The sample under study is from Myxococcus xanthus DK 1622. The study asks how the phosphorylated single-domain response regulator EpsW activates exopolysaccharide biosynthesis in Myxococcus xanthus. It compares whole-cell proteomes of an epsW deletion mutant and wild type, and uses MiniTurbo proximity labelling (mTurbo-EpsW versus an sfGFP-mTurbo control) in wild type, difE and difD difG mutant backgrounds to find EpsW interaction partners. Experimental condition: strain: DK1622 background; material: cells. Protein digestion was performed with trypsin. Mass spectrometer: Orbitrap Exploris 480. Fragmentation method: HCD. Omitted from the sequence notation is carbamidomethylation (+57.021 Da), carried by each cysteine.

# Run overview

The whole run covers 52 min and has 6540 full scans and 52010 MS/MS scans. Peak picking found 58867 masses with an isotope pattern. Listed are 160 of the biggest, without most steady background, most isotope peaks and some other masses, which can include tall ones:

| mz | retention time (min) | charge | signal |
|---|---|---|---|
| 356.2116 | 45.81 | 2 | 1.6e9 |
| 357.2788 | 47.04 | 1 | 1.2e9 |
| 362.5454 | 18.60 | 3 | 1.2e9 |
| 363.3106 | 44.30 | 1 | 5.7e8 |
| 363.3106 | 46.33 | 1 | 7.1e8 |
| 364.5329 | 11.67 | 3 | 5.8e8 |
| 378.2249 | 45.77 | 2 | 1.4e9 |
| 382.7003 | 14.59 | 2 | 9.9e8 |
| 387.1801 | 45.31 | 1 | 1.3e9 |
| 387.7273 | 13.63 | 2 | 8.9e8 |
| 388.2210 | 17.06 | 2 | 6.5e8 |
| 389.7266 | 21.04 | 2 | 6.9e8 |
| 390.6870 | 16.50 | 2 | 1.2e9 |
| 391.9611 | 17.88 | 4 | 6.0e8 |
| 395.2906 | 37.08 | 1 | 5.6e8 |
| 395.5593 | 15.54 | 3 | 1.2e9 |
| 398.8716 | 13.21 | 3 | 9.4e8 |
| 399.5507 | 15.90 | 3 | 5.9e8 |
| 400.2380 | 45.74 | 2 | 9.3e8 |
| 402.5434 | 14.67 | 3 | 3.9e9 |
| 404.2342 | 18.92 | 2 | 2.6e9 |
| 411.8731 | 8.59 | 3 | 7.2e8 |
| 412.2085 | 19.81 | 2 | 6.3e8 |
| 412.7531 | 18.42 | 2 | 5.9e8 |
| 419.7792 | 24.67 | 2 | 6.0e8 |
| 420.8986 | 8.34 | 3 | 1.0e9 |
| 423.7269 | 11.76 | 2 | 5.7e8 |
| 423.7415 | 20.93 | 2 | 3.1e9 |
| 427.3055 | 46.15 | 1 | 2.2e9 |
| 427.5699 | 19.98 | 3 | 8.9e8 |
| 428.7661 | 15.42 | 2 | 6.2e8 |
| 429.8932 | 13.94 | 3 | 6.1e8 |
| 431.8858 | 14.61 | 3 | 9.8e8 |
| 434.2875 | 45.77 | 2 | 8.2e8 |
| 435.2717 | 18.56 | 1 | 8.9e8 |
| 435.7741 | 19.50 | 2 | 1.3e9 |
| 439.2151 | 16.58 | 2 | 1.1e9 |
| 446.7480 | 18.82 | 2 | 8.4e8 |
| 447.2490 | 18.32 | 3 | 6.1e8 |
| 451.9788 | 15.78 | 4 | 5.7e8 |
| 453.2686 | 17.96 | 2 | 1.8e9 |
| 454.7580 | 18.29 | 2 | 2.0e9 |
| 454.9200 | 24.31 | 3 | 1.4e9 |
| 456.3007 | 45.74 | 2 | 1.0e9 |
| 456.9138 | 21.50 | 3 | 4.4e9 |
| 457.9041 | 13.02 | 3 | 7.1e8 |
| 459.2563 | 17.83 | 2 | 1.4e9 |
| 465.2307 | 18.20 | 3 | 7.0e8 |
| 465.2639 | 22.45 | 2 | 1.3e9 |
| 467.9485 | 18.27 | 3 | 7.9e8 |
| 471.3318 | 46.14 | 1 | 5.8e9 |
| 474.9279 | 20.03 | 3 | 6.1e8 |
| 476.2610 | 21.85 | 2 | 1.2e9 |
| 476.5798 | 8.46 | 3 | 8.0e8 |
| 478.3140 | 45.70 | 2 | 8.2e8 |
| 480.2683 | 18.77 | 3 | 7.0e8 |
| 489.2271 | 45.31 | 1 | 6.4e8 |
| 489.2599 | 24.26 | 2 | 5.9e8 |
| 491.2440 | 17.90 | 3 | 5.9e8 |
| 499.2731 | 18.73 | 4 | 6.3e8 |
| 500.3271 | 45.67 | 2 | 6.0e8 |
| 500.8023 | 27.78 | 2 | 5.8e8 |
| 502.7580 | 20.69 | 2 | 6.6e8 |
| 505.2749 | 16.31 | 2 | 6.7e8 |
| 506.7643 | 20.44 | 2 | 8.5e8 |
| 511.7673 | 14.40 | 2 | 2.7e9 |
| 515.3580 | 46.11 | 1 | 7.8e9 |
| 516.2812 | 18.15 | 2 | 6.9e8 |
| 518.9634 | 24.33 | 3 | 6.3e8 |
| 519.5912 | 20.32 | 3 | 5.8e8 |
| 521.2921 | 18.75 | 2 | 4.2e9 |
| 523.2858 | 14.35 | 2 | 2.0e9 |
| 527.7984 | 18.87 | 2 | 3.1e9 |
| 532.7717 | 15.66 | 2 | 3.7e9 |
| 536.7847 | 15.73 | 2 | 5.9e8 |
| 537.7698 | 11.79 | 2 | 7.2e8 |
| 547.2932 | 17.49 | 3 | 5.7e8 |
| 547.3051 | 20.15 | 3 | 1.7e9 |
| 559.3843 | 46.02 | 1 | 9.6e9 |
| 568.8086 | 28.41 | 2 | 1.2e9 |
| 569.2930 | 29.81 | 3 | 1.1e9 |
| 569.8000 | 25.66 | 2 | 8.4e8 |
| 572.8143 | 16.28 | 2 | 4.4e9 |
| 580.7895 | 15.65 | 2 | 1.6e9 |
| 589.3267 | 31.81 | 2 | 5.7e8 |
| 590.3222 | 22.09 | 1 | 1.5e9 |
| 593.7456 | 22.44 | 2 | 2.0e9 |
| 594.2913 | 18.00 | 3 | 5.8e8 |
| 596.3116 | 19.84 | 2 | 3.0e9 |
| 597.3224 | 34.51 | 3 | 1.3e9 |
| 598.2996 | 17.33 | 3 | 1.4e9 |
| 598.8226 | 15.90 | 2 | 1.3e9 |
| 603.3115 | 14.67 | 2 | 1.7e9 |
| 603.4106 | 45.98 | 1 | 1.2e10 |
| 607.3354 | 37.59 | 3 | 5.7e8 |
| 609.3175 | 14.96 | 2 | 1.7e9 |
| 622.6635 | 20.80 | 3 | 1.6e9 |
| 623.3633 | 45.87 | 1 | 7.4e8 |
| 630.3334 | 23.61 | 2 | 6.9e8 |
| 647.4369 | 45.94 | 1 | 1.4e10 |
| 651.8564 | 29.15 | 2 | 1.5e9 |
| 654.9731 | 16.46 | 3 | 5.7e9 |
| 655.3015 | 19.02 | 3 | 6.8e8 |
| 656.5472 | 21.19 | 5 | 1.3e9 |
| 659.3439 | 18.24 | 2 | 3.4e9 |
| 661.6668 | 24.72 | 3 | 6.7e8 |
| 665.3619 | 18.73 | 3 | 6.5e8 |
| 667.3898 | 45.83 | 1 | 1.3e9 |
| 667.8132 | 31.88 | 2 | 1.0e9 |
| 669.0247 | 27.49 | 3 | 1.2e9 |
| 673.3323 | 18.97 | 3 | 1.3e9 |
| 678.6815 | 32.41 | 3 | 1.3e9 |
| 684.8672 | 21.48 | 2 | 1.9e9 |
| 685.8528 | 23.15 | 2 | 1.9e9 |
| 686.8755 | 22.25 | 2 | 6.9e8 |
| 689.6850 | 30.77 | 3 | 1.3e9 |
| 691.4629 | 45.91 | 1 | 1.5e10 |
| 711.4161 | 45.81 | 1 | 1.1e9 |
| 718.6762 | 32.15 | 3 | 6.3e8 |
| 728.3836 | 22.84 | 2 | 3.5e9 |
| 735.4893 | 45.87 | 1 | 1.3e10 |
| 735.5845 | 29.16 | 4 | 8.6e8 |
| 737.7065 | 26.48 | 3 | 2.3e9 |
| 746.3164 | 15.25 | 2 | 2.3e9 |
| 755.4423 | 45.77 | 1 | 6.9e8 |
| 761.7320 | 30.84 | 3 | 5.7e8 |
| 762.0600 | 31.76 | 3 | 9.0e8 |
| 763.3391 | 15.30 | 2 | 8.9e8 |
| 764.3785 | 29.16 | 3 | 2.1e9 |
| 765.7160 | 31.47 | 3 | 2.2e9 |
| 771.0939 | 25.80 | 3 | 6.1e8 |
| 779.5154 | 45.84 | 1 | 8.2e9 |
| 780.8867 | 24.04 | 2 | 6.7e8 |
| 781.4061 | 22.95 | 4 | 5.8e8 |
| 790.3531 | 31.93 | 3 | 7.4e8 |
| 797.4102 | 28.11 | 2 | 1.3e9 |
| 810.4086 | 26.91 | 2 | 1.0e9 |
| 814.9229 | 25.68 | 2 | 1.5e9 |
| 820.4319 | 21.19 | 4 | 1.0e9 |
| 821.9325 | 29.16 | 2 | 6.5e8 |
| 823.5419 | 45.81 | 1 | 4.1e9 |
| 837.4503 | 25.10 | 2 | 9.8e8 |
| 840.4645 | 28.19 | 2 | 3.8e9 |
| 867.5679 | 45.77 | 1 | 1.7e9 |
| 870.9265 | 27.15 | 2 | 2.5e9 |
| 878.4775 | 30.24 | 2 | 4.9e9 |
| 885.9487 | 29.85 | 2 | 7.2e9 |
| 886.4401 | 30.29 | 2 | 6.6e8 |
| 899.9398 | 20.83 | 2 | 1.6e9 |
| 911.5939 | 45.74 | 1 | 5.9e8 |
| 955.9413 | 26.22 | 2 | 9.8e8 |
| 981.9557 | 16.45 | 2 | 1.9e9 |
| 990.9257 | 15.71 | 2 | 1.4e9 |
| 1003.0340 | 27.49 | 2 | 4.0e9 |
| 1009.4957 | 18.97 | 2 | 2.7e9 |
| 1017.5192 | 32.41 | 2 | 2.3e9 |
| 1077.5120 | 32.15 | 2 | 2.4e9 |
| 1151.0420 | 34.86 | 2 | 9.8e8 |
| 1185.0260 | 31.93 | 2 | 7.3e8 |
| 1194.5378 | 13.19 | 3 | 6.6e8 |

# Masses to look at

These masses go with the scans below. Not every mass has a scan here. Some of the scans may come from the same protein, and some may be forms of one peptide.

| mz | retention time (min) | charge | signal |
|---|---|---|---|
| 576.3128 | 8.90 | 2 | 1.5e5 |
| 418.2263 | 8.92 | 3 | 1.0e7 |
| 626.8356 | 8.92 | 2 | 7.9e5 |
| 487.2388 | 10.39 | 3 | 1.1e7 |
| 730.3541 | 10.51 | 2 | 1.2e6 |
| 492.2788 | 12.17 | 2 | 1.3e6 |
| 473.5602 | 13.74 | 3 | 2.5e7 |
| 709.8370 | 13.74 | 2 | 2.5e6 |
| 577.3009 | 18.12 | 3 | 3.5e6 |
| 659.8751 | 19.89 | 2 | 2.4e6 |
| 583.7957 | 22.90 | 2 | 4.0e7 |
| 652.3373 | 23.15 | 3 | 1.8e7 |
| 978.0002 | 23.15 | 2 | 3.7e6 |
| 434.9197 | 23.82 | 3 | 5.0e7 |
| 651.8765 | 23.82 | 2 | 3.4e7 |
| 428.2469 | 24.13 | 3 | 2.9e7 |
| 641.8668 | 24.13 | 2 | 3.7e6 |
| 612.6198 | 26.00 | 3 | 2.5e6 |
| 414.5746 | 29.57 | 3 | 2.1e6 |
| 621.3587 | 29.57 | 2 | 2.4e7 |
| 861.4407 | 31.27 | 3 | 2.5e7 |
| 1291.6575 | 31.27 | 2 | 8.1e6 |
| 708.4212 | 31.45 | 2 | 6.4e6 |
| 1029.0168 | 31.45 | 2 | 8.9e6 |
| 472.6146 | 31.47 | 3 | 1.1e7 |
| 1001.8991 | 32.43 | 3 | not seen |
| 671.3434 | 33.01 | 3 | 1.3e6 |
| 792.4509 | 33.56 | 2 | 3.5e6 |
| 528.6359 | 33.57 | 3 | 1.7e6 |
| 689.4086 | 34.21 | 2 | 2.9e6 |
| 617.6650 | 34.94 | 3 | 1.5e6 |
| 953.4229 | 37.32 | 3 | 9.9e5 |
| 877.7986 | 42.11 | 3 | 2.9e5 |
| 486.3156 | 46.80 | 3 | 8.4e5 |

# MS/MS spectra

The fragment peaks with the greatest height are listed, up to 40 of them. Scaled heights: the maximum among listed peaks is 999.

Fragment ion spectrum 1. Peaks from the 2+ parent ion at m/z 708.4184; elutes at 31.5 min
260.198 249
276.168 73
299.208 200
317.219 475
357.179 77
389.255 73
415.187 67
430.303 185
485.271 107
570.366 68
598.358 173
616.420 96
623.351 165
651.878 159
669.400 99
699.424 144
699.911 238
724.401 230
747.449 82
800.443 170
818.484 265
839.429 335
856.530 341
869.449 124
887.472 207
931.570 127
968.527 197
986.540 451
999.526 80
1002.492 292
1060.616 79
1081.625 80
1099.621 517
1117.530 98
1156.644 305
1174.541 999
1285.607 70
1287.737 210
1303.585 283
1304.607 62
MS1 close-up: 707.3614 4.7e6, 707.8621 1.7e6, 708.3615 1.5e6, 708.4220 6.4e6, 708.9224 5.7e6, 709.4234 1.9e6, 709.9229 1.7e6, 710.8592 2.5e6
Putative IDs:
1) KLNEIAMSVIGKI (confidence 0.99)
Assignments: 260.20 (y2), 317.22 (y3), 430.30 (y4), 747.45 (y7), 818.48 (y8), 931.57 (y9), 1060.62 (y10), 1287.74 (y12), 485.27 (b4), 598.36 (b5), 669.40 (b6), 800.44 (b7), 887.47 (b8), 986.54 (b9), 1099.62 (b10), 1156.64 (b11), 299.21 (y3-H2O), 869.45 (b8-H2O), 968.53 (b9-H2O), 1081.63 (b10-H2O), 570.37 (a5), 699.42 (p-H2O(2+)), 699.91 (p-NH3(2+)), 357.18 (int. LNE)

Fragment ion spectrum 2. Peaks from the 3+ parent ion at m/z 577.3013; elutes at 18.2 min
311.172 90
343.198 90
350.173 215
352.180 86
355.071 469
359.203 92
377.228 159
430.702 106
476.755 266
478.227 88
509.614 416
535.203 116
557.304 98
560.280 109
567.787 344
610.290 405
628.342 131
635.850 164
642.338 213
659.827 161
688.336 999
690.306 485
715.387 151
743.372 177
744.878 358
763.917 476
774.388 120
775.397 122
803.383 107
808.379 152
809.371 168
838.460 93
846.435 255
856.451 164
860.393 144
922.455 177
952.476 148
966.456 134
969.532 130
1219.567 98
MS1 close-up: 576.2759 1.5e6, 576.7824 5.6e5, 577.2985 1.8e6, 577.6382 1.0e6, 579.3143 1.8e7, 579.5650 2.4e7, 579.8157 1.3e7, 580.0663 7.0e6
Putative IDs:
1) GALIGVGGCVAQQEKDK (confidence 0.90)
Assignments: 775.40 (y6), 846.44 (y7), 1219.57 (y11), 610.29 (y11(2+)), 659.83 (y12(2+)), 688.34 (y13(2+)), 744.88 (y14(2+))

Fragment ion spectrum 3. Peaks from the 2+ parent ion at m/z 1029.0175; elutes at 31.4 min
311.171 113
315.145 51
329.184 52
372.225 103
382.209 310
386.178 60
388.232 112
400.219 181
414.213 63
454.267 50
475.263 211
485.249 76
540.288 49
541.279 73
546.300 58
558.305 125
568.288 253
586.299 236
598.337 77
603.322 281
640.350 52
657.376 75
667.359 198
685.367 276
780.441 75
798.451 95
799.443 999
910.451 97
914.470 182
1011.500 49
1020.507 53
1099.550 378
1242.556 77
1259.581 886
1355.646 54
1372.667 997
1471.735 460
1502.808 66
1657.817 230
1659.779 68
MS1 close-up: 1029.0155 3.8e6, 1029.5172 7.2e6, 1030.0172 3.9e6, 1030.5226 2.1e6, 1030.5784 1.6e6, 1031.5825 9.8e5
Putative IDs:
1) SLAGAWVLCANDPVGASGGVR (confidence 0.99)
Assignments: 388.23 (y4), 475.26 (y5), 546.30 (y6), 603.32 (y7), 799.44 (y9), 914.47 (y10), 1099.55 (y12), 1259.58 (y13), 1372.67 (y14), 1471.74 (y15), 1657.82 (y16), 329.18 (b4), 400.22 (b5), 586.30 (b6), 685.37 (b7), 798.45 (b8), 1355.65 (b13), 541.28 (y12-H2O(2+)), 1242.56 (y13-NH3), 311.17 (b4-H2O), 382.21 (b5-H2O), 568.29 (b6-H2O), 667.36 (b7-H2O), 780.44 (b8-H2O), 1011.50 (b10-H2O), 372.23 (a5), 558.31 (a6), 657.38 (a7), 1020.51 (p-NH3(2+)), 315.15 (int. GAW), 414.21 (int. GAWV)

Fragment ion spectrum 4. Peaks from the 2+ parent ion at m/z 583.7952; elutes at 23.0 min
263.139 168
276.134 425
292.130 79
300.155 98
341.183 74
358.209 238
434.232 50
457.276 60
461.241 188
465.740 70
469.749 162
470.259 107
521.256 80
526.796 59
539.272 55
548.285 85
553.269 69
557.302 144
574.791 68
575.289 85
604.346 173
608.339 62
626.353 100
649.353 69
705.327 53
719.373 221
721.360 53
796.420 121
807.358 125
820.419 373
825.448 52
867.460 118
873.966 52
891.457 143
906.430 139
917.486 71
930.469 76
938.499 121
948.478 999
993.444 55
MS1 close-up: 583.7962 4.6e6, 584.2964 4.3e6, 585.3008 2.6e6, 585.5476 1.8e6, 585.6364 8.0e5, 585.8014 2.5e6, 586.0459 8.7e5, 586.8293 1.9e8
Putative IDs:
1) AFGATDFVNPK (confidence 0.99)
Assignments: 358.21 (y3), 457.28 (y4), 604.35 (y5), 719.37 (y6), 820.42 (y7), 891.46 (y8), 948.48 (y9), 276.13 (b3), 341.18 (y3-NH3), 930.47 (y9-H2O), 465.74 (y9-H2O(2+)), 539.27 (y10-H2O(2+)), 574.79 (p-H2O(2+)), 575.29 (p-H2O(2+) isotope)

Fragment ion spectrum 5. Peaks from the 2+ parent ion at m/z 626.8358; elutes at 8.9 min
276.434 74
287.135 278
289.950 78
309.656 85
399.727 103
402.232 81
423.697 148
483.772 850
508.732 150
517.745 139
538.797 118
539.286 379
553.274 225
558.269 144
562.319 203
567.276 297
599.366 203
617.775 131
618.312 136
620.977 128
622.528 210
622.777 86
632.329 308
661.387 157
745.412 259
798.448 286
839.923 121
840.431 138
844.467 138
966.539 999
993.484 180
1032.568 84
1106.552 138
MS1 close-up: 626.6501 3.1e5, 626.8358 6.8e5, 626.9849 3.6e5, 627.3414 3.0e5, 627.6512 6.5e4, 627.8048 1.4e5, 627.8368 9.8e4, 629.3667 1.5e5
Putative IDs:
1) TGQPAHVSSGALK (confidence 0.99)
Assignments: 562.32 (y6), 661.39 (y7), 798.45 (y8), 399.73 (y8(2+)), 966.54 (y10), 483.77 (y10(2+)), 287.14 (b3), 993.48 (b11), 1106.55 (b12), 538.80 (y11-H2O(2+)), 539.29 (y11-NH3(2+))

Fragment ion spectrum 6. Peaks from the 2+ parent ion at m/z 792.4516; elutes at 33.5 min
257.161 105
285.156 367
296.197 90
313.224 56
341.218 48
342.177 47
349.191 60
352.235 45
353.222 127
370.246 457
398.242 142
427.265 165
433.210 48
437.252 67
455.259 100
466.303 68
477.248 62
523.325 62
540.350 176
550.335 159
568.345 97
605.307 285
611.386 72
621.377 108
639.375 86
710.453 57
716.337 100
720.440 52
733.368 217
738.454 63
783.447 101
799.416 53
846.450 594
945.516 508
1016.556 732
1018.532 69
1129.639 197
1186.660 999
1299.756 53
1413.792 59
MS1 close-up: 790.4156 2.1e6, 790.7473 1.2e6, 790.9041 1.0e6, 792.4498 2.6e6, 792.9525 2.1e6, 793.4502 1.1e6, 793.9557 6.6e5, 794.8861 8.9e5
Putative IDs:
1) GLGGIGLAVIQGAQMAK (confidence 0.99)
Assignments: 349.19 (y3), 477.25 (y4), 605.31 (y6), 733.37 (y7), 846.45 (y8), 945.52 (y9), 1016.56 (y10), 1129.64 (y11), 1186.66 (y12), 1299.76 (y13), 1413.79 (y15), 285.16 (b4), 398.24 (b5), 455.26 (b6), 568.35 (b7), 639.38 (b8), 738.45 (b9), 716.34 (y7-NH3), 437.25 (b6-H2O), 550.34 (b7-H2O), 621.38 (b8-H2O), 720.44 (b9-H2O), 257.16 (a4), 370.25 (a5), 427.27 (a6), 540.35 (a7), 611.39 (a8), 710.45 (a9), 783.45 (p-H2O(2+)), 341.22 (int. VIQ)

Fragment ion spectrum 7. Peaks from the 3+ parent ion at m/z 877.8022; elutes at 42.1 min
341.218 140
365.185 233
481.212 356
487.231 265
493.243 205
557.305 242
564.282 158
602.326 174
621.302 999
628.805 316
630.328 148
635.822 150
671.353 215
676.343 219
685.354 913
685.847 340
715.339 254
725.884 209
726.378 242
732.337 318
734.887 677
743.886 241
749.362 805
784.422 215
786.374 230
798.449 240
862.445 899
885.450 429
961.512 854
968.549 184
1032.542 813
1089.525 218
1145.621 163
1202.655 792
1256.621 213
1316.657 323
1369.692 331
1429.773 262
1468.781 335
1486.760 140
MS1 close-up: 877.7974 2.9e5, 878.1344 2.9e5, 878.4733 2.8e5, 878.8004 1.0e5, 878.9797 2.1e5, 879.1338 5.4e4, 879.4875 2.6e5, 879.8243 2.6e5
Putative IDs:
1) VQEGDSVAVFGLGGIGLAVIQGAQM[Oxidation]AK (confidence 0.99)
Assignments: 365.19 (y3), 493.24 (y4), 564.28 (y5), 621.30 (y6), 749.36 (y7), 862.45 (y8), 961.51 (y9), 1032.54 (y10), 1145.62 (y11), 1202.66 (y12), 1429.77 (y15), 715.34 (b7), 786.37 (b8), 1089.53 (b11), 1316.66 (b14), 1486.76 (b16), 557.31 (y6-CH4SO), 732.34 (y7-NH3), 798.45 (y8-CH4SO), 968.55 (y10-CH4SO), 341.22 (int. VIQ)

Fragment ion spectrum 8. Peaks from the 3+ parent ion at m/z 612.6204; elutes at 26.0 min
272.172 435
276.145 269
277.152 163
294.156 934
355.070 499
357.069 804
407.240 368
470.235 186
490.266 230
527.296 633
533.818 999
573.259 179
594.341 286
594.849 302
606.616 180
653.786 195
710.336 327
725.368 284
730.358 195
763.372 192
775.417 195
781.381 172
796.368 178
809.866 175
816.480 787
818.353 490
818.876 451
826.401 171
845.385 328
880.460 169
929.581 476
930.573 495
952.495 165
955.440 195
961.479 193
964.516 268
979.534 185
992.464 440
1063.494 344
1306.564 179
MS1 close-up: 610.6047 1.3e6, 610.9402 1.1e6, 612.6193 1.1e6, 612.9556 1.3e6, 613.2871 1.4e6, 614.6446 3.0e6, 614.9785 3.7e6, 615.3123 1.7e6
Putative IDs:
1) SLTDINEAFDLM[Oxidation]HEGK (confidence 0.90)
Assignments: 470.24 (y4), 730.36 (y6), 845.39 (y7), 992.46 (y8), 1063.49 (y9), 1306.56 (y11), 653.79 (y11(2+)), 710.34 (y12(2+)), 809.87 (y14-NH3(2+)), 826.40 (b8-H2O), 606.62 (p-H2O(3+))

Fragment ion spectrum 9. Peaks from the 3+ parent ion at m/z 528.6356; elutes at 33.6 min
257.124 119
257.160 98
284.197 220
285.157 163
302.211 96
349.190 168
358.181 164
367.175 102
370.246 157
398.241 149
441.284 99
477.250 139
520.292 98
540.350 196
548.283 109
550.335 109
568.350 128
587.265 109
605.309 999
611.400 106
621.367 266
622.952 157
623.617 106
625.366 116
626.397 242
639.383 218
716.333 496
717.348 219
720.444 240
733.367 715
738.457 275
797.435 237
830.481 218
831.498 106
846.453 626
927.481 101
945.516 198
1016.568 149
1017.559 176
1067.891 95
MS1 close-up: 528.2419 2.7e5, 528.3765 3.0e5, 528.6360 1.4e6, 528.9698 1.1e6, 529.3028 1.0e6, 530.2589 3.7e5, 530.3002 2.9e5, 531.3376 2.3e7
The same neutral mass as scan 6, in a different charge state and at about the same time. The peaks in common include scan 6's b9, y3, y4, y6, y7, y8, y9 and y10.
Putative IDs:
1) GLGGIGLAVIQGAQMAK (confidence 0.99)
Assignments: 349.19 (y3), 477.25 (y4), 548.28 (y5), 605.31 (y6), 733.37 (y7), 846.45 (y8), 945.52 (y9), 1016.57 (y10), 285.16 (b4), 398.24 (b5), 568.35 (b7), 639.38 (b8), 738.46 (b9), 716.33 (y7-NH3), 550.34 (b7-H2O), 621.37 (b8-H2O), 720.44 (b9-H2O), 257.16 (a4), 370.25 (a5), 540.35 (a7), 257.12 (int. QGA), 284.20 (int. IGL)

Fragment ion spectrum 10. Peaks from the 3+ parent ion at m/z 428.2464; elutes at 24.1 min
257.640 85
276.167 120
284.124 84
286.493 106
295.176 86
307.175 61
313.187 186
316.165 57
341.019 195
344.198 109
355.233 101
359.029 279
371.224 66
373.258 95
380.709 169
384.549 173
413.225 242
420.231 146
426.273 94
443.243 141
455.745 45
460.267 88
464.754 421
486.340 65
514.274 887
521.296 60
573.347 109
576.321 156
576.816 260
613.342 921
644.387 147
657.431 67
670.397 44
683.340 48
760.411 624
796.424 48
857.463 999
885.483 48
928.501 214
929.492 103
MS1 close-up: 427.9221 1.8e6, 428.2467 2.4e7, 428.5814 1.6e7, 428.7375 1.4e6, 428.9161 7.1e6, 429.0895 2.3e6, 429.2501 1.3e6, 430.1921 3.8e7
Putative IDs:
1) IQLAPFVTHTR (confidence 0.99)
Assignments: 276.17 (y2), 413.23 (y3), 514.27 (y4), 257.64 (y4(2+)), 613.34 (y5), 307.18 (y5(2+)), 760.41 (y6), 380.71 (y6(2+)), 857.46 (y7), 928.50 (y8), 464.75 (y8(2+)), 521.30 (y9(2+)), 355.23 (b3), 426.27 (b4), 670.40 (b6), 420.23 (y7-H2O(2+)), 455.75 (y8-H2O(2+)), 576.32 (y10-H2O(2+)), 576.82 (y10-NH3(2+)), 313.19 (int. QLA), 316.17 (int. APF), 344.20 (int. PFV)

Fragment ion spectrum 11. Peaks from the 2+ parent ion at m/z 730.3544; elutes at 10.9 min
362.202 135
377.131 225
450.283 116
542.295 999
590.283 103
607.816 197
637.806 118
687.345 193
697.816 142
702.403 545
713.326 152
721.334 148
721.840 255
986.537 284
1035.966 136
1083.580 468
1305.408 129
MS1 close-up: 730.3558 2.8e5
Putative IDs:
1) MNMPPKEAQASQK (confidence 0.90)
Assignments: 362.20 (y3), 986.54 (y9), 1083.58 (y10), 542.30 (y10(2+)), 607.82 (y11(2+)), 377.13 (b3), 721.84 (p-NH3(2+))

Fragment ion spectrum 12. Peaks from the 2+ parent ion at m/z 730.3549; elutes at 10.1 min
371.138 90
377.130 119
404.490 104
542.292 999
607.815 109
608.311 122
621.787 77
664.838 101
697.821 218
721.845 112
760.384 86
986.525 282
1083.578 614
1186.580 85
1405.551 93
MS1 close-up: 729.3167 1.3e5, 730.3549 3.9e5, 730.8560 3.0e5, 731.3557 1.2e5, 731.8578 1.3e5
Same precursor as scan 11. Recurring here: scan 11's b3, y9, y10, y10(2+) and y11(2+).
Putative IDs:
1) MNMPPKEAQASQK (confidence 0.90)
Assignments: 986.53 (y9), 1083.58 (y10), 542.29 (y10(2+)), 607.82 (y11(2+)), 664.84 (y12(2+)), 377.13 (b3), 721.85 (p-NH3(2+))

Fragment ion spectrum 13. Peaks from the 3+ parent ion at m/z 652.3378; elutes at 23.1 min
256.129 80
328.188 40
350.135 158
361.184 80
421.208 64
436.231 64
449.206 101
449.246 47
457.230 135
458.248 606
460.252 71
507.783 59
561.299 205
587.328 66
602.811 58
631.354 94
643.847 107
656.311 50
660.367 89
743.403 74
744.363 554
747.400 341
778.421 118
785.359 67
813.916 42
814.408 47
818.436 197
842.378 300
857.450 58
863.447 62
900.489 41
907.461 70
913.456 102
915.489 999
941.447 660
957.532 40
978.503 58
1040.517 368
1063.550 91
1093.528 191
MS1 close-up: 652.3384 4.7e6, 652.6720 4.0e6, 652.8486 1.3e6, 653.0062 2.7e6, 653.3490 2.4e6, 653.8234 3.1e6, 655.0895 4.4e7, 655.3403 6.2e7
Putative IDs:
1) NALHGYEGVVPASVTVGER (confidence 0.99)
Assignments: 361.18 (y3), 460.25 (y4), 561.30 (y5), 660.37 (y6), 747.40 (y7), 818.44 (y8), 915.49 (y9), 458.25 (y9(2+)), 507.78 (y10(2+)), 436.23 (b4), 656.31 (b6), 785.36 (b7), 842.38 (b8), 941.45 (b9), 1040.52 (b10), 449.25 (y9-H2O(2+)), 913.46 (a9), 256.13 (int. PAS), 350.14 (int. GYE), 449.21 (int. YEGV)

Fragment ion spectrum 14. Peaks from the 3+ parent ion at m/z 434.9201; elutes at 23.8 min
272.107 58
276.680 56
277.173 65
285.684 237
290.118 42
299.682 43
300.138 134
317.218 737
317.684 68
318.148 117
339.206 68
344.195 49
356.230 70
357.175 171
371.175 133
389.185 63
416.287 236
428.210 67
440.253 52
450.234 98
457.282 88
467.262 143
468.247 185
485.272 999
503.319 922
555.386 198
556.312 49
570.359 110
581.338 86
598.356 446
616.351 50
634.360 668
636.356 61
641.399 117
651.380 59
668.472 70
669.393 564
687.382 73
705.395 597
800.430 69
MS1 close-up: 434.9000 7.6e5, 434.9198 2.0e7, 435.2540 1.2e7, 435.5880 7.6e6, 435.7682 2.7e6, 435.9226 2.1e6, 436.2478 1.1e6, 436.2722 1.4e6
Against scan 1, the neutral mass is about 113.08 Da lighter. Recurring here: scan 1's b4, b5, b6 and b7. Moved by the same mass: scan 1's y4 to 317.22 (y3 here), y7 to 634.36 (y6 here), y8 to 705.40 (y7 here).
Putative IDs:
1) KLNEIAMSVIGK (confidence 0.99)
Assignments: 317.22 (y3), 416.29 (y4), 503.32 (y5), 634.36 (y6), 317.68 (y6(2+)), 705.40 (y7), 356.23 (b3), 485.27 (b4), 598.36 (b5), 299.68 (b5(2+)), 669.39 (b6), 800.43 (b7), 616.35 (y6-H2O), 687.38 (y7-H2O), 344.20 (y7-H2O(2+)), 339.21 (b3-NH3), 467.26 (b4-H2O), 468.25 (b4-NH3), 651.38 (b6-H2O), 570.36 (a5), 641.40 (a6), 272.11 (int. AMS-H2O), 290.12 (int. AMS), 300.14 (int. MSV-H2O), 318.15 (int. MSV), 357.18 (int. LNE), 389.19 (int. AMSV)

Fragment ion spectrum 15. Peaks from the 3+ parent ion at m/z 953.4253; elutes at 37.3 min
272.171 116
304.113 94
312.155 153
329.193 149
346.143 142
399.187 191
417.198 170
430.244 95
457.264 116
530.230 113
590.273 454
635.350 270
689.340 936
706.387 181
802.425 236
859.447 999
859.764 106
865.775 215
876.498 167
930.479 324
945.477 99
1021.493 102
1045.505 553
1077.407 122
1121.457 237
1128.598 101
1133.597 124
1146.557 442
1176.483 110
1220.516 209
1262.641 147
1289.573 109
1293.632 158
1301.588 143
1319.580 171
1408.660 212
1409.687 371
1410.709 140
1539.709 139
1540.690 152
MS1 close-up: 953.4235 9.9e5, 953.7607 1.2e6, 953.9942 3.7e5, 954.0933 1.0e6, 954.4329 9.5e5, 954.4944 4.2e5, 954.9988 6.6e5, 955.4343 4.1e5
Putative IDs:
1) DTLSMQDSGADVVMDFTDAGIVCTGPR (confidence 0.99)
Assignments: 272.17 (y2), 329.19 (y3), 430.24 (y4), 590.27 (y5), 689.34 (y6), 802.43 (y7), 859.45 (y8), 930.48 (y9), 1045.51 (y10), 1146.56 (y11), 1293.63 (y12), 1408.66 (y13), 1539.71 (y14), 417.20 (b4), 1121.46 (b11), 1220.52 (b12), 1319.58 (b13), 312.16 (b3-H2O), 399.19 (b4-H2O), 530.23 (b5-H2O), 1301.59 (b13-H2O), 346.14 (int. VMD)
Probably co-isolated: AALELFEQEGLAPYLSR/2 at m/z 954.00, with 635.35 (y5), 706.39 (y6), 876.50 (y8), 1133.60 (y10), 1262.64 (y11)

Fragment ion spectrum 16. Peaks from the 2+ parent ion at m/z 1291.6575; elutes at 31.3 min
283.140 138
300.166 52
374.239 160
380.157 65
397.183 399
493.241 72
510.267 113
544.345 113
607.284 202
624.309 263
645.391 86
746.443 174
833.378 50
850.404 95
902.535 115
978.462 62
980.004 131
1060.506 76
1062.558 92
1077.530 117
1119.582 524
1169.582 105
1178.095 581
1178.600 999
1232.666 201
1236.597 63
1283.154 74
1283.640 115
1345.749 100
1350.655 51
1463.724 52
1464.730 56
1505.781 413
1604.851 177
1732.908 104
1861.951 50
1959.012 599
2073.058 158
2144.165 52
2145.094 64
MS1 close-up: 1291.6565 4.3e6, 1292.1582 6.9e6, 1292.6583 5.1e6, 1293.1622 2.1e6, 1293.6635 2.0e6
Putative IDs:
1) INPNANPEQVCLLGCGVTTGLGAVK (confidence 0.99)
Assignments: 374.24 (y4), 544.35 (y6), 645.39 (y7), 746.44 (y8), 902.54 (y10), 1062.56 (y11), 1119.58 (y12), 1232.67 (y13), 1345.75 (y14), 1505.78 (y15), 1604.85 (y16), 1732.91 (y17), 1861.95 (y18), 1959.01 (y19), 980.00 (y19(2+)), 2073.06 (y20), 1178.10 (y23(2+)), 510.27 (b5), 624.31 (b6), 850.40 (b8), 978.46 (b9), 1077.53 (b10), 1350.66 (b12), 1463.72 (b13), 1169.58 (y23-NH3(2+)), 493.24 (b5-NH3), 607.28 (b6-NH3), 833.38 (b8-NH3), 1060.51 (b10-NH3), 283.14 (int. PNA), 397.18 (int. NPNA), 1178.60 (y23(2+) isotope), 1464.73 (b13 isotope)

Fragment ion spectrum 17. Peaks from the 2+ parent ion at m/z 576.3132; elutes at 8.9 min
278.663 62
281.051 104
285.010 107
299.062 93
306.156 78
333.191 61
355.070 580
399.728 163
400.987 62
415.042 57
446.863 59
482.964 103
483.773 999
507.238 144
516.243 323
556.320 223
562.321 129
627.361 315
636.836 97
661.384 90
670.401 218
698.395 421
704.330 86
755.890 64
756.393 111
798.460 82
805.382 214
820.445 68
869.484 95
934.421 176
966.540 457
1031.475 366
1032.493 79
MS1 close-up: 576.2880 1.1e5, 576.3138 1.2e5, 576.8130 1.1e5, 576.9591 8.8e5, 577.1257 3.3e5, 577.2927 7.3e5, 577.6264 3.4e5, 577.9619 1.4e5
Against scan 5, the neutral mass is about 101.05 Da lighter. The two peak together, so the shorter may have broken off the longer in the ion source. Recurring here: that scan's y6, y7, y8(2+), y10 and y10(2+).
Putative IDs:
1) GQPAHVSSGALK (confidence 0.90)
Assignments: 562.32 (y6), 661.38 (y7), 399.73 (y8(2+)), 869.48 (y9), 966.54 (y10), 483.77 (y10(2+)), 306.16 (int. PAH)

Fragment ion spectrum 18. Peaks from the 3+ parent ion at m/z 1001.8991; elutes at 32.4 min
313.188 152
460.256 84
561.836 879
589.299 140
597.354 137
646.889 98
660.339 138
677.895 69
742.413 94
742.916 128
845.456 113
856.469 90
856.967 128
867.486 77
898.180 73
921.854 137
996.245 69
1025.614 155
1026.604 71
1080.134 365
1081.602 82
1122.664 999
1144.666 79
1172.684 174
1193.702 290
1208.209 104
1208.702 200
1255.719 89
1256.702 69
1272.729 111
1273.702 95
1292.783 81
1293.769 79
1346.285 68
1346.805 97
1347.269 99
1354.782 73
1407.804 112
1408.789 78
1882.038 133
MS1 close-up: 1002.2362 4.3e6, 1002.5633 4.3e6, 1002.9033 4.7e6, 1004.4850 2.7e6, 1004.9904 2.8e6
Putative IDs:
1) AAVAFEAGKPLSIVELDVAPPQKGEVLVR (confidence 0.90)
Assignments: 1025.61 (y9), 1122.66 (y10), 561.84 (y10(2+)), 1193.70 (y11), 597.35 (y11(2+)), 1292.78 (y12), 646.89 (y12(2+)), 1407.80 (y13), 1080.13 (y20(2+)), 1172.68 (y22(2+)), 1208.21 (y23(2+)), 1272.73 (y24(2+)), 313.19 (b4), 460.26 (b5), 589.30 (b6), 660.34 (b7), 845.46 (b9), 1255.72 (b13), 1354.78 (b14), 677.90 (b14(2+)), 742.41 (b15(2+)), 856.47 (b17(2+)), 1882.04 (b19), 742.92 (b15(2+) isotope), 856.97 (b17(2+) isotope), 1208.70 (y23(2+) isotope)

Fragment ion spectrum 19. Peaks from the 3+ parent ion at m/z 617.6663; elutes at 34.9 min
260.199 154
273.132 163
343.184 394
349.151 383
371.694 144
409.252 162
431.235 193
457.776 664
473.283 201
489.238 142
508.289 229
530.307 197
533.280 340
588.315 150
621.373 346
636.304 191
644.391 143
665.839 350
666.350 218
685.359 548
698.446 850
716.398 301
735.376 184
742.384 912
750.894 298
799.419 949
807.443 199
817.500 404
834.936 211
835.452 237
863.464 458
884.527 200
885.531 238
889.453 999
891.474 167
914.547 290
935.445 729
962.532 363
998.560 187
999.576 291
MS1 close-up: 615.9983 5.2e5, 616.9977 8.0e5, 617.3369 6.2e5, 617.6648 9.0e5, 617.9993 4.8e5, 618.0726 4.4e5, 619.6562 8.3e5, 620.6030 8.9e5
Putative IDs:
1) KVPYLDFVFGPDNIAR (confidence 0.90)
Assignments: 473.28 (y4), 588.32 (y5), 685.36 (y6), 343.18 (y6(2+)), 742.38 (y7), 371.69 (y7(2+)), 889.45 (y8), 716.40 (b6), 863.46 (b7), 962.53 (b8), 636.30 (int. PYLDF)

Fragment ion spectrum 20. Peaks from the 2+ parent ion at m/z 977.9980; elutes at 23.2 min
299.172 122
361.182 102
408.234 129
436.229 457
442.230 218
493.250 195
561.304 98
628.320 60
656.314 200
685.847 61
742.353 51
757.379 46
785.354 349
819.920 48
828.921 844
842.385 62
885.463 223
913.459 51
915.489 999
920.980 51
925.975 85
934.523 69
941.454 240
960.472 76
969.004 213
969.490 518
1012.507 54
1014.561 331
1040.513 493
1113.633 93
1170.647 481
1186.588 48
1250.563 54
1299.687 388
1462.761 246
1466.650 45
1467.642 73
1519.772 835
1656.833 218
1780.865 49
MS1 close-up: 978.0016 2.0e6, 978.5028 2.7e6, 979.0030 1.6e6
Same neutral mass as scan 13, in a different charge state and at about the same time. The peaks in common include that scan's b6, b7, b8, b9, b10, y3, y5 and y9.
Putative IDs:
1) NALHGYEGVVPASVTVGER (confidence 0.99)
Assignments: 361.18 (y3), 561.30 (y5), 915.49 (y9), 1014.56 (y10), 1113.63 (y11), 1170.65 (y12), 1299.69 (y13), 1462.76 (y14), 1519.77 (y15), 1656.83 (y16), 828.92 (y16(2+)), 885.46 (y17(2+)), 920.98 (y18(2+)), 299.17 (b3), 436.23 (b4), 493.25 (b5), 656.31 (b6), 785.35 (b7), 842.39 (b8), 941.45 (b9), 1040.51 (b10), 1780.87 (b18), 819.92 (y16-H2O(2+)), 408.23 (a4), 628.32 (a6), 969.00 (p-H2O(2+)), 969.49 (p-NH3(2+))

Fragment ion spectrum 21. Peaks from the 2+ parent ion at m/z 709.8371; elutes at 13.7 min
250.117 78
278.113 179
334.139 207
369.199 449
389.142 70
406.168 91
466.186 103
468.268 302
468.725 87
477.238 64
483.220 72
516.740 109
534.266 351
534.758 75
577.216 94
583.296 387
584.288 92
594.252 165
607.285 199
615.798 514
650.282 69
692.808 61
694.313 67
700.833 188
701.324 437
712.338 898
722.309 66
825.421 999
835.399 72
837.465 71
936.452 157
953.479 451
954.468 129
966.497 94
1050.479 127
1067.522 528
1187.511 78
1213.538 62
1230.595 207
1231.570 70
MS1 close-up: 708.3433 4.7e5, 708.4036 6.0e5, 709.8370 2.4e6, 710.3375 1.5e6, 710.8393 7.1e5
Putative IDs:
1) STYNQLEDVHGR (confidence 0.99)
Assignments: 369.20 (y3), 468.27 (y4), 583.30 (y5), 712.34 (y6), 825.42 (y7), 953.48 (y8), 477.24 (y8(2+)), 1067.52 (y9), 534.27 (y9(2+)), 1230.60 (y10), 615.80 (y10(2+)), 594.25 (b5), 1050.48 (b9), 936.45 (y8-NH3), 468.73 (y8-NH3(2+)), 607.29 (y10-NH3(2+)), 334.14 (b3-H2O), 700.83 (p-H2O(2+)), 701.32 (p-NH3(2+)), 250.12 (int. YN-CO), 278.11 (int. YN)

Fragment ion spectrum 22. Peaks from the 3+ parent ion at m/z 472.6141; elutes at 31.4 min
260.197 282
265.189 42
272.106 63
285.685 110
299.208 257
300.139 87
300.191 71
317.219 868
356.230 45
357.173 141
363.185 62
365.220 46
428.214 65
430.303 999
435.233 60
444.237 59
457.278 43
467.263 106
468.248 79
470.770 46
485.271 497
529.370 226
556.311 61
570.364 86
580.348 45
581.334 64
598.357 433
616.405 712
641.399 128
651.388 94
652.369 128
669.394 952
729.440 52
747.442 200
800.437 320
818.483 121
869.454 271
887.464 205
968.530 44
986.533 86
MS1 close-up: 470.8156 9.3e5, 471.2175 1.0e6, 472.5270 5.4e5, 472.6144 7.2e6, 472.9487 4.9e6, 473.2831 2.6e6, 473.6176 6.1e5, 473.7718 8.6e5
Same neutral mass as scan 1, at another charge and at about the same time. Recurring here: that scan's b7, b8, b9, y2, y3, y4, y7 and y8.
Putative IDs:
1) KLNEIAMSVIGKI (confidence 0.99)
Assignments: 260.20 (y2), 317.22 (y3), 430.30 (y4), 529.37 (y5), 265.19 (y5(2+)), 616.41 (y6), 747.44 (y7), 818.48 (y8), 356.23 (b3), 485.27 (b4), 598.36 (b5), 669.39 (b6), 800.44 (b7), 887.46 (b8), 444.24 (b8(2+)), 986.53 (b9), 299.21 (y3-H2O), 300.19 (y3-NH3), 729.44 (y7-H2O), 365.22 (y7-H2O(2+)), 457.28 (y9-H2O(2+)), 467.26 (b4-H2O), 468.25 (b4-NH3), 580.35 (b5-H2O), 581.33 (b5-NH3), 651.39 (b6-H2O), 652.37 (b6-NH3), 869.45 (b8-H2O), 435.23 (b8-H2O(2+)), 968.53 (b9-H2O), 570.36 (a5), 641.40 (a6), 428.21 (int. NEIA)

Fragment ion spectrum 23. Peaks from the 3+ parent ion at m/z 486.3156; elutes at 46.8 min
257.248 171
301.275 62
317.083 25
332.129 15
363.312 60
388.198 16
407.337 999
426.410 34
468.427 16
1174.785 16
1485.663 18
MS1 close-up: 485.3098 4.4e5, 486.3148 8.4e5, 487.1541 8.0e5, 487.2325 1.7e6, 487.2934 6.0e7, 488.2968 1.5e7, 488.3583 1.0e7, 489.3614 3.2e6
Putative IDs: not identified

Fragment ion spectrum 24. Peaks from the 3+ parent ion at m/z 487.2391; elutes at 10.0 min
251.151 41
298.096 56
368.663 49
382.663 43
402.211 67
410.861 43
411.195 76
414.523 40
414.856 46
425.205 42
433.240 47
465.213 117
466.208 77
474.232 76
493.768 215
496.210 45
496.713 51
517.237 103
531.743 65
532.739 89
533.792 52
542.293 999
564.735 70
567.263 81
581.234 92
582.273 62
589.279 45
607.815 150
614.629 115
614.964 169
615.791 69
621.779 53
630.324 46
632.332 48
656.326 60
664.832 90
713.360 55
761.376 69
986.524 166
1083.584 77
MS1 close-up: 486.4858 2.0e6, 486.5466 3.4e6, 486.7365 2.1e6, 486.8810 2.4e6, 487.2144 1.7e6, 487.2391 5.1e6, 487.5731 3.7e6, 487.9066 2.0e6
Same neutral mass as scan 12, in a different charge state and at about the same time. Shared peaks include that scan's y9, y10, y10(2+), y11(2+) and y12(2+).
Putative IDs:
1) MNMPPKEAQASQK (confidence 0.99)
Assignments: 433.24 (y4), 632.33 (y6), 761.38 (y7), 986.52 (y9), 493.77 (y9(2+)), 1083.58 (y10), 542.29 (y10(2+)), 607.82 (y11(2+)), 664.83 (y12(2+)), 656.33 (y12-NH3(2+))

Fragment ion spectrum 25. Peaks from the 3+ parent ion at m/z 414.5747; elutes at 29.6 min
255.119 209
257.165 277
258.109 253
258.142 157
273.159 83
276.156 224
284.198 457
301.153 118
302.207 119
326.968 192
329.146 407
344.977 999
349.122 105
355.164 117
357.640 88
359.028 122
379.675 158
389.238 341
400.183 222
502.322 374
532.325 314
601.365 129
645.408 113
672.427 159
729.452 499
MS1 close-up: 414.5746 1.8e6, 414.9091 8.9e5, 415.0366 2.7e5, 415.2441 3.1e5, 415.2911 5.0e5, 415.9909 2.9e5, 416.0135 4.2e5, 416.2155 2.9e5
Putative IDs:
1) ADAAALGGLILEK (confidence 0.99)
Assignments: 276.16 (y2), 389.24 (y3), 502.32 (y4), 672.43 (y6), 729.45 (y7), 258.11 (b3), 329.15 (b4), 400.18 (b5), 258.14 (y2-H2O), 301.15 (a4), 284.20 (int. GLI)

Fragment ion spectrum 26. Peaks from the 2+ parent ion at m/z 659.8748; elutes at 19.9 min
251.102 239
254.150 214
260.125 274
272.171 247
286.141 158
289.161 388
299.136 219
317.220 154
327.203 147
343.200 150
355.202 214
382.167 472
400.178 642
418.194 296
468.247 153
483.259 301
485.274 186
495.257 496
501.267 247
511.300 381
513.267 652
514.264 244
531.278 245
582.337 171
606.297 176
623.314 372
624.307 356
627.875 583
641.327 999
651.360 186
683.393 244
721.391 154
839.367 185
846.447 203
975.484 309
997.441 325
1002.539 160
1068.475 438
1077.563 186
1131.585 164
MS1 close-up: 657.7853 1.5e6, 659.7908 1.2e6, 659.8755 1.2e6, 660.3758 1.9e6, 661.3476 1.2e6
Against scan 14, the neutral mass is about 16.00 Da heavier. Recurring here: scan 14's b4 and y3. Shifted by that mass: scan 14's y7 to 721.39.
Putative IDs:
1) KLNEIAM[Oxidation]SVIGK (confidence 0.90)
Assignments: 317.22 (y3), 721.39 (y7), 1077.56 (y10), 485.27 (b4), 1002.54 (b9), 468.25 (b4-NH3), 627.88 (p-CH4SO(2+)), 651.36 (p-NH3(2+))

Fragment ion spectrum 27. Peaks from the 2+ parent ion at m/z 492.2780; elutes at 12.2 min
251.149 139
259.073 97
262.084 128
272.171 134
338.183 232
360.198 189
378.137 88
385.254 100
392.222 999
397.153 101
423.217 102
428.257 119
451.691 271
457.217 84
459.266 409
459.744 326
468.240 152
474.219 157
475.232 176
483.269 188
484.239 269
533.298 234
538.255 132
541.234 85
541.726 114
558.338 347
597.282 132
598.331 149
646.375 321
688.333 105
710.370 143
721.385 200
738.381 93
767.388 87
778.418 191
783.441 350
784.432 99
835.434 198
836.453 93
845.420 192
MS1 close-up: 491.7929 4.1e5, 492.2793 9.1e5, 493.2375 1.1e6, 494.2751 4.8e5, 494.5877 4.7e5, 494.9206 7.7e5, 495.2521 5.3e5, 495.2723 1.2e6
Putative IDs:
1) TVHLASEVK (confidence 0.60)
2) anything else (confidence 0.40)
Assignments: 533.30 (y5), 646.38 (y6), 783.44 (y7), 392.22 (y7(2+)), 338.18 (b3), 738.38 (b7), 483.27 (p-H2O(2+))

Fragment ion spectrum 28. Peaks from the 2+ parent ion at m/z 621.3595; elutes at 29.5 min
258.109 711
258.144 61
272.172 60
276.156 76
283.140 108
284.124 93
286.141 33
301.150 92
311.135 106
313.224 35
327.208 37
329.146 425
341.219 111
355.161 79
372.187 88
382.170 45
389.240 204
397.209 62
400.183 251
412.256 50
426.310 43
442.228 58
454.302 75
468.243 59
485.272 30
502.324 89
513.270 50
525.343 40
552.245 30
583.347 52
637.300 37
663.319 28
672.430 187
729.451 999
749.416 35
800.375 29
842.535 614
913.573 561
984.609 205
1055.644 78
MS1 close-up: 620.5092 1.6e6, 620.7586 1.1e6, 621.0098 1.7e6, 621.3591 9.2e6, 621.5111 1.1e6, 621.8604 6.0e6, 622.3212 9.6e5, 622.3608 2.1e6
The same neutral mass as scan 25, at another charge and at about the same time. Recurring here: that scan's b3, b4, b5, y2, y3, y4, y6 and y7.
Putative IDs:
1) ADAAALGGLILEK (confidence 0.99)
Assignments: 276.16 (y2), 389.24 (y3), 502.32 (y4), 672.43 (y6), 729.45 (y7), 842.54 (y8), 913.57 (y9), 984.61 (y10), 1055.64 (y11), 258.11 (b3), 329.15 (b4), 400.18 (b5), 513.27 (b6), 258.14 (y2-H2O), 311.14 (b4-H2O), 382.17 (b5-H2O), 301.15 (a4), 372.19 (a5), 485.27 (a6), 341.22 (int. LGGL)

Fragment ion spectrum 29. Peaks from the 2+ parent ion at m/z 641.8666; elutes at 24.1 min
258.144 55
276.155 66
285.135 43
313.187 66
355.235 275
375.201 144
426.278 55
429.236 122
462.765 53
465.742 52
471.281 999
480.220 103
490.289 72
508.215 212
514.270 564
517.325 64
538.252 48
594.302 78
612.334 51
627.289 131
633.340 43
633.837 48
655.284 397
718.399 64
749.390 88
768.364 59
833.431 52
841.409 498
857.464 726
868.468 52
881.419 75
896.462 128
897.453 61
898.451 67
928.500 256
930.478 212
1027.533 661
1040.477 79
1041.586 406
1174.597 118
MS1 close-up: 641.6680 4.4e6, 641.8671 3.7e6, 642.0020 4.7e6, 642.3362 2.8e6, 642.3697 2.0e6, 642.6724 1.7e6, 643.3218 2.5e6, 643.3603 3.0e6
Same neutral mass as scan 10, at another charge and at about the same time. The peaks in common include scan 10's b3, b4, y4, y7 and y8.
Putative IDs:
1) IQLAPFVTHTR (confidence 0.90)
Assignments: 514.27 (y4), 857.46 (y7), 429.24 (y7(2+)), 928.50 (y8), 1041.59 (y9), 355.24 (b3), 426.28 (b4), 313.19 (int. QLA)
Probably co-isolated: KIPDSAHFPPDIDTLEK/3 at m/z 641.67, with 276.16 (y2), 490.29 (y4), 612.33 (b6), 718.40 (y6), 833.43 (y7), 896.46 (b8), 930.48 (y8), 1027.53 (y9), 1174.60 (y10)

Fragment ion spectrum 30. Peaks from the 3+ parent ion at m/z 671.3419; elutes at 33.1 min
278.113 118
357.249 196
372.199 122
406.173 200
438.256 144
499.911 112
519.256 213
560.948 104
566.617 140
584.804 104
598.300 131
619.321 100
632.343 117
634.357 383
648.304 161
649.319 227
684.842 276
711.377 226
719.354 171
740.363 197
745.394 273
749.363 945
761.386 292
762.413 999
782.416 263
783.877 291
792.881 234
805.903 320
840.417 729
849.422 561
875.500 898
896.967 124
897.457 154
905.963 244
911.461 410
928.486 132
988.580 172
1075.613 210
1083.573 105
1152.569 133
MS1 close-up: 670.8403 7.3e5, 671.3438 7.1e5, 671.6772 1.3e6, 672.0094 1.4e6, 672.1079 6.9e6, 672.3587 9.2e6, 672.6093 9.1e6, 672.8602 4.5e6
Putative IDs:
1) LTELHAGPFDAVISDMAPK (confidence 0.60)
2) anything else (confidence 0.40)
Assignments: 648.30 (y6), 761.39 (y7), 1152.57 (b11), 849.42 (b16(2+)), 840.42 (b16-H2O(2+))
Probably co-isolated: TGGRPELAEKEEAEISILQNYLPK/4 at m/z 672.11, with 357.25 (y3), 372.20 (b4), 634.36 (y5), 711.38 (b7), 762.41 (y6), 782.42 (b8), 875.50 (y7), 911.46 (b9), 988.58 (y8), 1075.61 (y9)

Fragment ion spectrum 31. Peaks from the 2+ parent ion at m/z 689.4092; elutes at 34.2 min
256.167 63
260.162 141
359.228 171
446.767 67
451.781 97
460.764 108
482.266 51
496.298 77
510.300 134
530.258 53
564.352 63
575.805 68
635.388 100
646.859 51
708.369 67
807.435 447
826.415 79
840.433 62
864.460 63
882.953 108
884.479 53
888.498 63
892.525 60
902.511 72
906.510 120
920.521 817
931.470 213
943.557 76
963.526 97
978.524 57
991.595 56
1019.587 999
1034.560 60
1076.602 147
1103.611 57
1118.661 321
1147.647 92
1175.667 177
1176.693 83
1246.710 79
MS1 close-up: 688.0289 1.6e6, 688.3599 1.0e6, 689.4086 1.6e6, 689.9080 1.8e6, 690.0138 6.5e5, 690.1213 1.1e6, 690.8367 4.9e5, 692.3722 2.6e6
Putative IDs:
1) LVTLHAGDIVVGAL (confidence 0.99)
Assignments: 260.16 (y3), 359.23 (y4), 564.35 (b5), 635.39 (b6), 807.44 (b8), 920.52 (b9), 460.76 (b9(2+)), 1019.59 (b10), 510.30 (b10(2+)), 1118.66 (b11), 1175.67 (b12), 1246.71 (b13), 1147.65 (y12-H2O), 902.51 (b9-H2O), 892.53 (a9), 991.60 (a10), 256.17 (int. VVG)

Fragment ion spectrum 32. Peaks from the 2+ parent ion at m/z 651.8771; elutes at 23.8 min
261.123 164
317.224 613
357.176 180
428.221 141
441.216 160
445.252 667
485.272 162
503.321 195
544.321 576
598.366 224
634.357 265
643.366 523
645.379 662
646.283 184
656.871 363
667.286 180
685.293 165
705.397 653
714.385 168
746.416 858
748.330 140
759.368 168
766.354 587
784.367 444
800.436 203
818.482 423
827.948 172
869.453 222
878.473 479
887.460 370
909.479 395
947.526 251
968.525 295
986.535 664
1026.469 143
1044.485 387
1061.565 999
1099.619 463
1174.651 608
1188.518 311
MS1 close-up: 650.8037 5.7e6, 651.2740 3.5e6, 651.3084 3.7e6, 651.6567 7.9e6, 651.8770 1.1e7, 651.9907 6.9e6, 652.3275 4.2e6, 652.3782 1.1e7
Same neutral mass as scan 14, in a different charge state and at about the same time. Shared peaks include scan 14's b4, b7, y5, y6 and y7.
Putative IDs:
1) KLNEIAMSVIGK (confidence 0.99)
Assignments: 503.32 (y5), 634.36 (y6), 705.40 (y7), 818.48 (y8), 947.53 (y9), 1061.57 (y10), 1174.65 (y11), 485.27 (b4), 800.44 (b7), 887.46 (b8), 986.54 (b9), 1099.62 (b10), 869.45 (b8-H2O), 968.53 (b9-H2O), 643.37 (p-NH3(2+)), 357.18 (int. LNE)
Probably co-isolated: ESLMHSVPYYTTVQAAR/3 at m/z 651.65, with 445.25 (y4), 544.32 (y5), 746.42 (y7), 784.37 (b7), 909.48 (y8), 1044.49 (b9)

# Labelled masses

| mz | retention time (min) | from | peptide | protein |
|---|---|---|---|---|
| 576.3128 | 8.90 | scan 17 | GQPAHVSSGALK | DUF1611 domain-containing protein (Q1D260) |
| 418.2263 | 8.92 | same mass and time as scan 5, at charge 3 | TGQPAHVSSGALK | DUF1611 domain-containing protein (Q1D260) |
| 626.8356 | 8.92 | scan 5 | TGQPAHVSSGALK | DUF1611 domain-containing protein (Q1D260) |
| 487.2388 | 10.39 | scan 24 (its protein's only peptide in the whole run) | MNMPPKEAQASQK | glmM (rests on one peptide) |
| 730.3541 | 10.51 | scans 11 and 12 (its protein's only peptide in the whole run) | MNMPPKEAQASQK | glmM (rests on one peptide) |
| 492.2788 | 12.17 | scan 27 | TVHLASEVK (uncertain) | DUF1611 domain-containing protein (Q1D260), if the peptide is right |
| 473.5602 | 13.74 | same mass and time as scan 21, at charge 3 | STYNQLEDVHGR | DUF1611 domain-containing protein (Q1D260) |
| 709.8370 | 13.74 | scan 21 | STYNQLEDVHGR | DUF1611 domain-containing protein (Q1D260) |
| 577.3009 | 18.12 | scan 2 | GALIGVGGCVAQQEKDK | miaB |
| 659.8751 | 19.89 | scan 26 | KLNEIAM[Oxidation]SVIGK | Uncharacterized protein (Q1D9J3) |
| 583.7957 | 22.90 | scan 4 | AFGATDFVNPK | S-(hydroxymethyl)glutathione dehydrogenase (Q1CWL6) |
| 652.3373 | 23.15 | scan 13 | NALHGYEGVVPASVTVGER | DUF1611 domain-containing protein (Q1D260) |
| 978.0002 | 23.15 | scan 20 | NALHGYEGVVPASVTVGER | DUF1611 domain-containing protein (Q1D260) |
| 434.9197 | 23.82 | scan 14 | KLNEIAMSVIGK | Uncharacterized protein (Q1D9J3) |
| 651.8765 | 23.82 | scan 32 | KLNEIAMSVIGK | Uncharacterized protein (Q1D9J3) |
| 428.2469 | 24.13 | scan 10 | IQLAPFVTHTR | S-(hydroxymethyl)glutathione dehydrogenase (Q1CWL6) |
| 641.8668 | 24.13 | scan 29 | IQLAPFVTHTR | S-(hydroxymethyl)glutathione dehydrogenase (Q1CWL6) |
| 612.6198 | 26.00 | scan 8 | SLTDINEAFDLM[Oxidation]HEGK | S-(hydroxymethyl)glutathione dehydrogenase (Q1CWL6) |
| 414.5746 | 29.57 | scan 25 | ADAAALGGLILEK | DUF1611 domain-containing protein (Q1D260) |
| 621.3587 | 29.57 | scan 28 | ADAAALGGLILEK | DUF1611 domain-containing protein (Q1D260) |
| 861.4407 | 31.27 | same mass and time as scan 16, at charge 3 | INPNANPEQVCLLGCGVTTGLGAVK | S-(hydroxymethyl)glutathione dehydrogenase (Q1CWL6) |
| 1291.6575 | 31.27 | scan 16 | INPNANPEQVCLLGCGVTTGLGAVK | S-(hydroxymethyl)glutathione dehydrogenase (Q1CWL6) |
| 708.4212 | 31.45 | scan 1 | KLNEIAMSVIGKI | Uncharacterized protein (Q1D9J3) |
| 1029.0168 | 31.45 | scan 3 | SLAGAWVLCANDPVGASGGVR | DUF1611 domain-containing protein (Q1D260) |
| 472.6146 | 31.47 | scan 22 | KLNEIAMSVIGKI | Uncharacterized protein (Q1D9J3) |
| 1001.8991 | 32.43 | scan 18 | AAVAFEAGKPLSIVELDVAPPQKGEVLVR | S-(hydroxymethyl)glutathione dehydrogenase (Q1CWL6) |
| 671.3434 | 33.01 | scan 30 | LTELHAGPFDAVISDMAPK (uncertain) | rlmE, if the peptide is right |
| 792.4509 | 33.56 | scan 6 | GLGGIGLAVIQGAQMAK | S-(hydroxymethyl)glutathione dehydrogenase (Q1CWL6) |
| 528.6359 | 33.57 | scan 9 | GLGGIGLAVIQGAQMAK | S-(hydroxymethyl)glutathione dehydrogenase (Q1CWL6) |
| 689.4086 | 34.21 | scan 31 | LVTLHAGDIVVGAL | DUF1611 domain-containing protein (Q1D260) |
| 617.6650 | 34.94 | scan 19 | KVPYLDFVFGPDNIAR | miaB |
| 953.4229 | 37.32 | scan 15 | DTLSMQDSGADVVMDFTDAGIVCTGPR | DUF1611 domain-containing protein (Q1D260) |
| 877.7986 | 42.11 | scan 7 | VQEGDSVAVFGLGGIGLAVIQGAQM[Oxidation]AK | S-(hydroxymethyl)glutathione dehydrogenase (Q1CWL6) |
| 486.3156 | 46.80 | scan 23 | unknown | - |

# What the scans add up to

- Scans 1, 14, 22, 26 and 32: 2 peptides of Uncharacterized protein (MXAN_2457, Q1D9J3). These scans cover residues 62-74 of its 74 residues.
- Scans 2 and 19: 2 peptides of tRNA-2-methylthio-N(6)-dimethylallyladenosine synthase (miaB, Q1D5V7). These scans cover residues 72-88 and 92-107 of its 462 residues.
- Scans 3, 5, 13, 15, 17, 20, 21, 25, 28 and 31: 8 peptides of DUF1611 domain-containing protein (MXAN_5109, Q1D260). These scans cover residues 44-69, 73-91, 133-145, 198-224, 270-290 and 330-342 of its 353 residues. Scan 27 may belong here too.
- Scans 4, 6, 7, 8, 9, 10, 16, 18 and 29: 7 peptides of S-(hydroxymethyl)glutathione dehydrogenase (MXAN_7094, Q1CWL6). These scans cover residues 5-33, 155-179, 184-210, 229-239 and 335-361 of its 369 residues.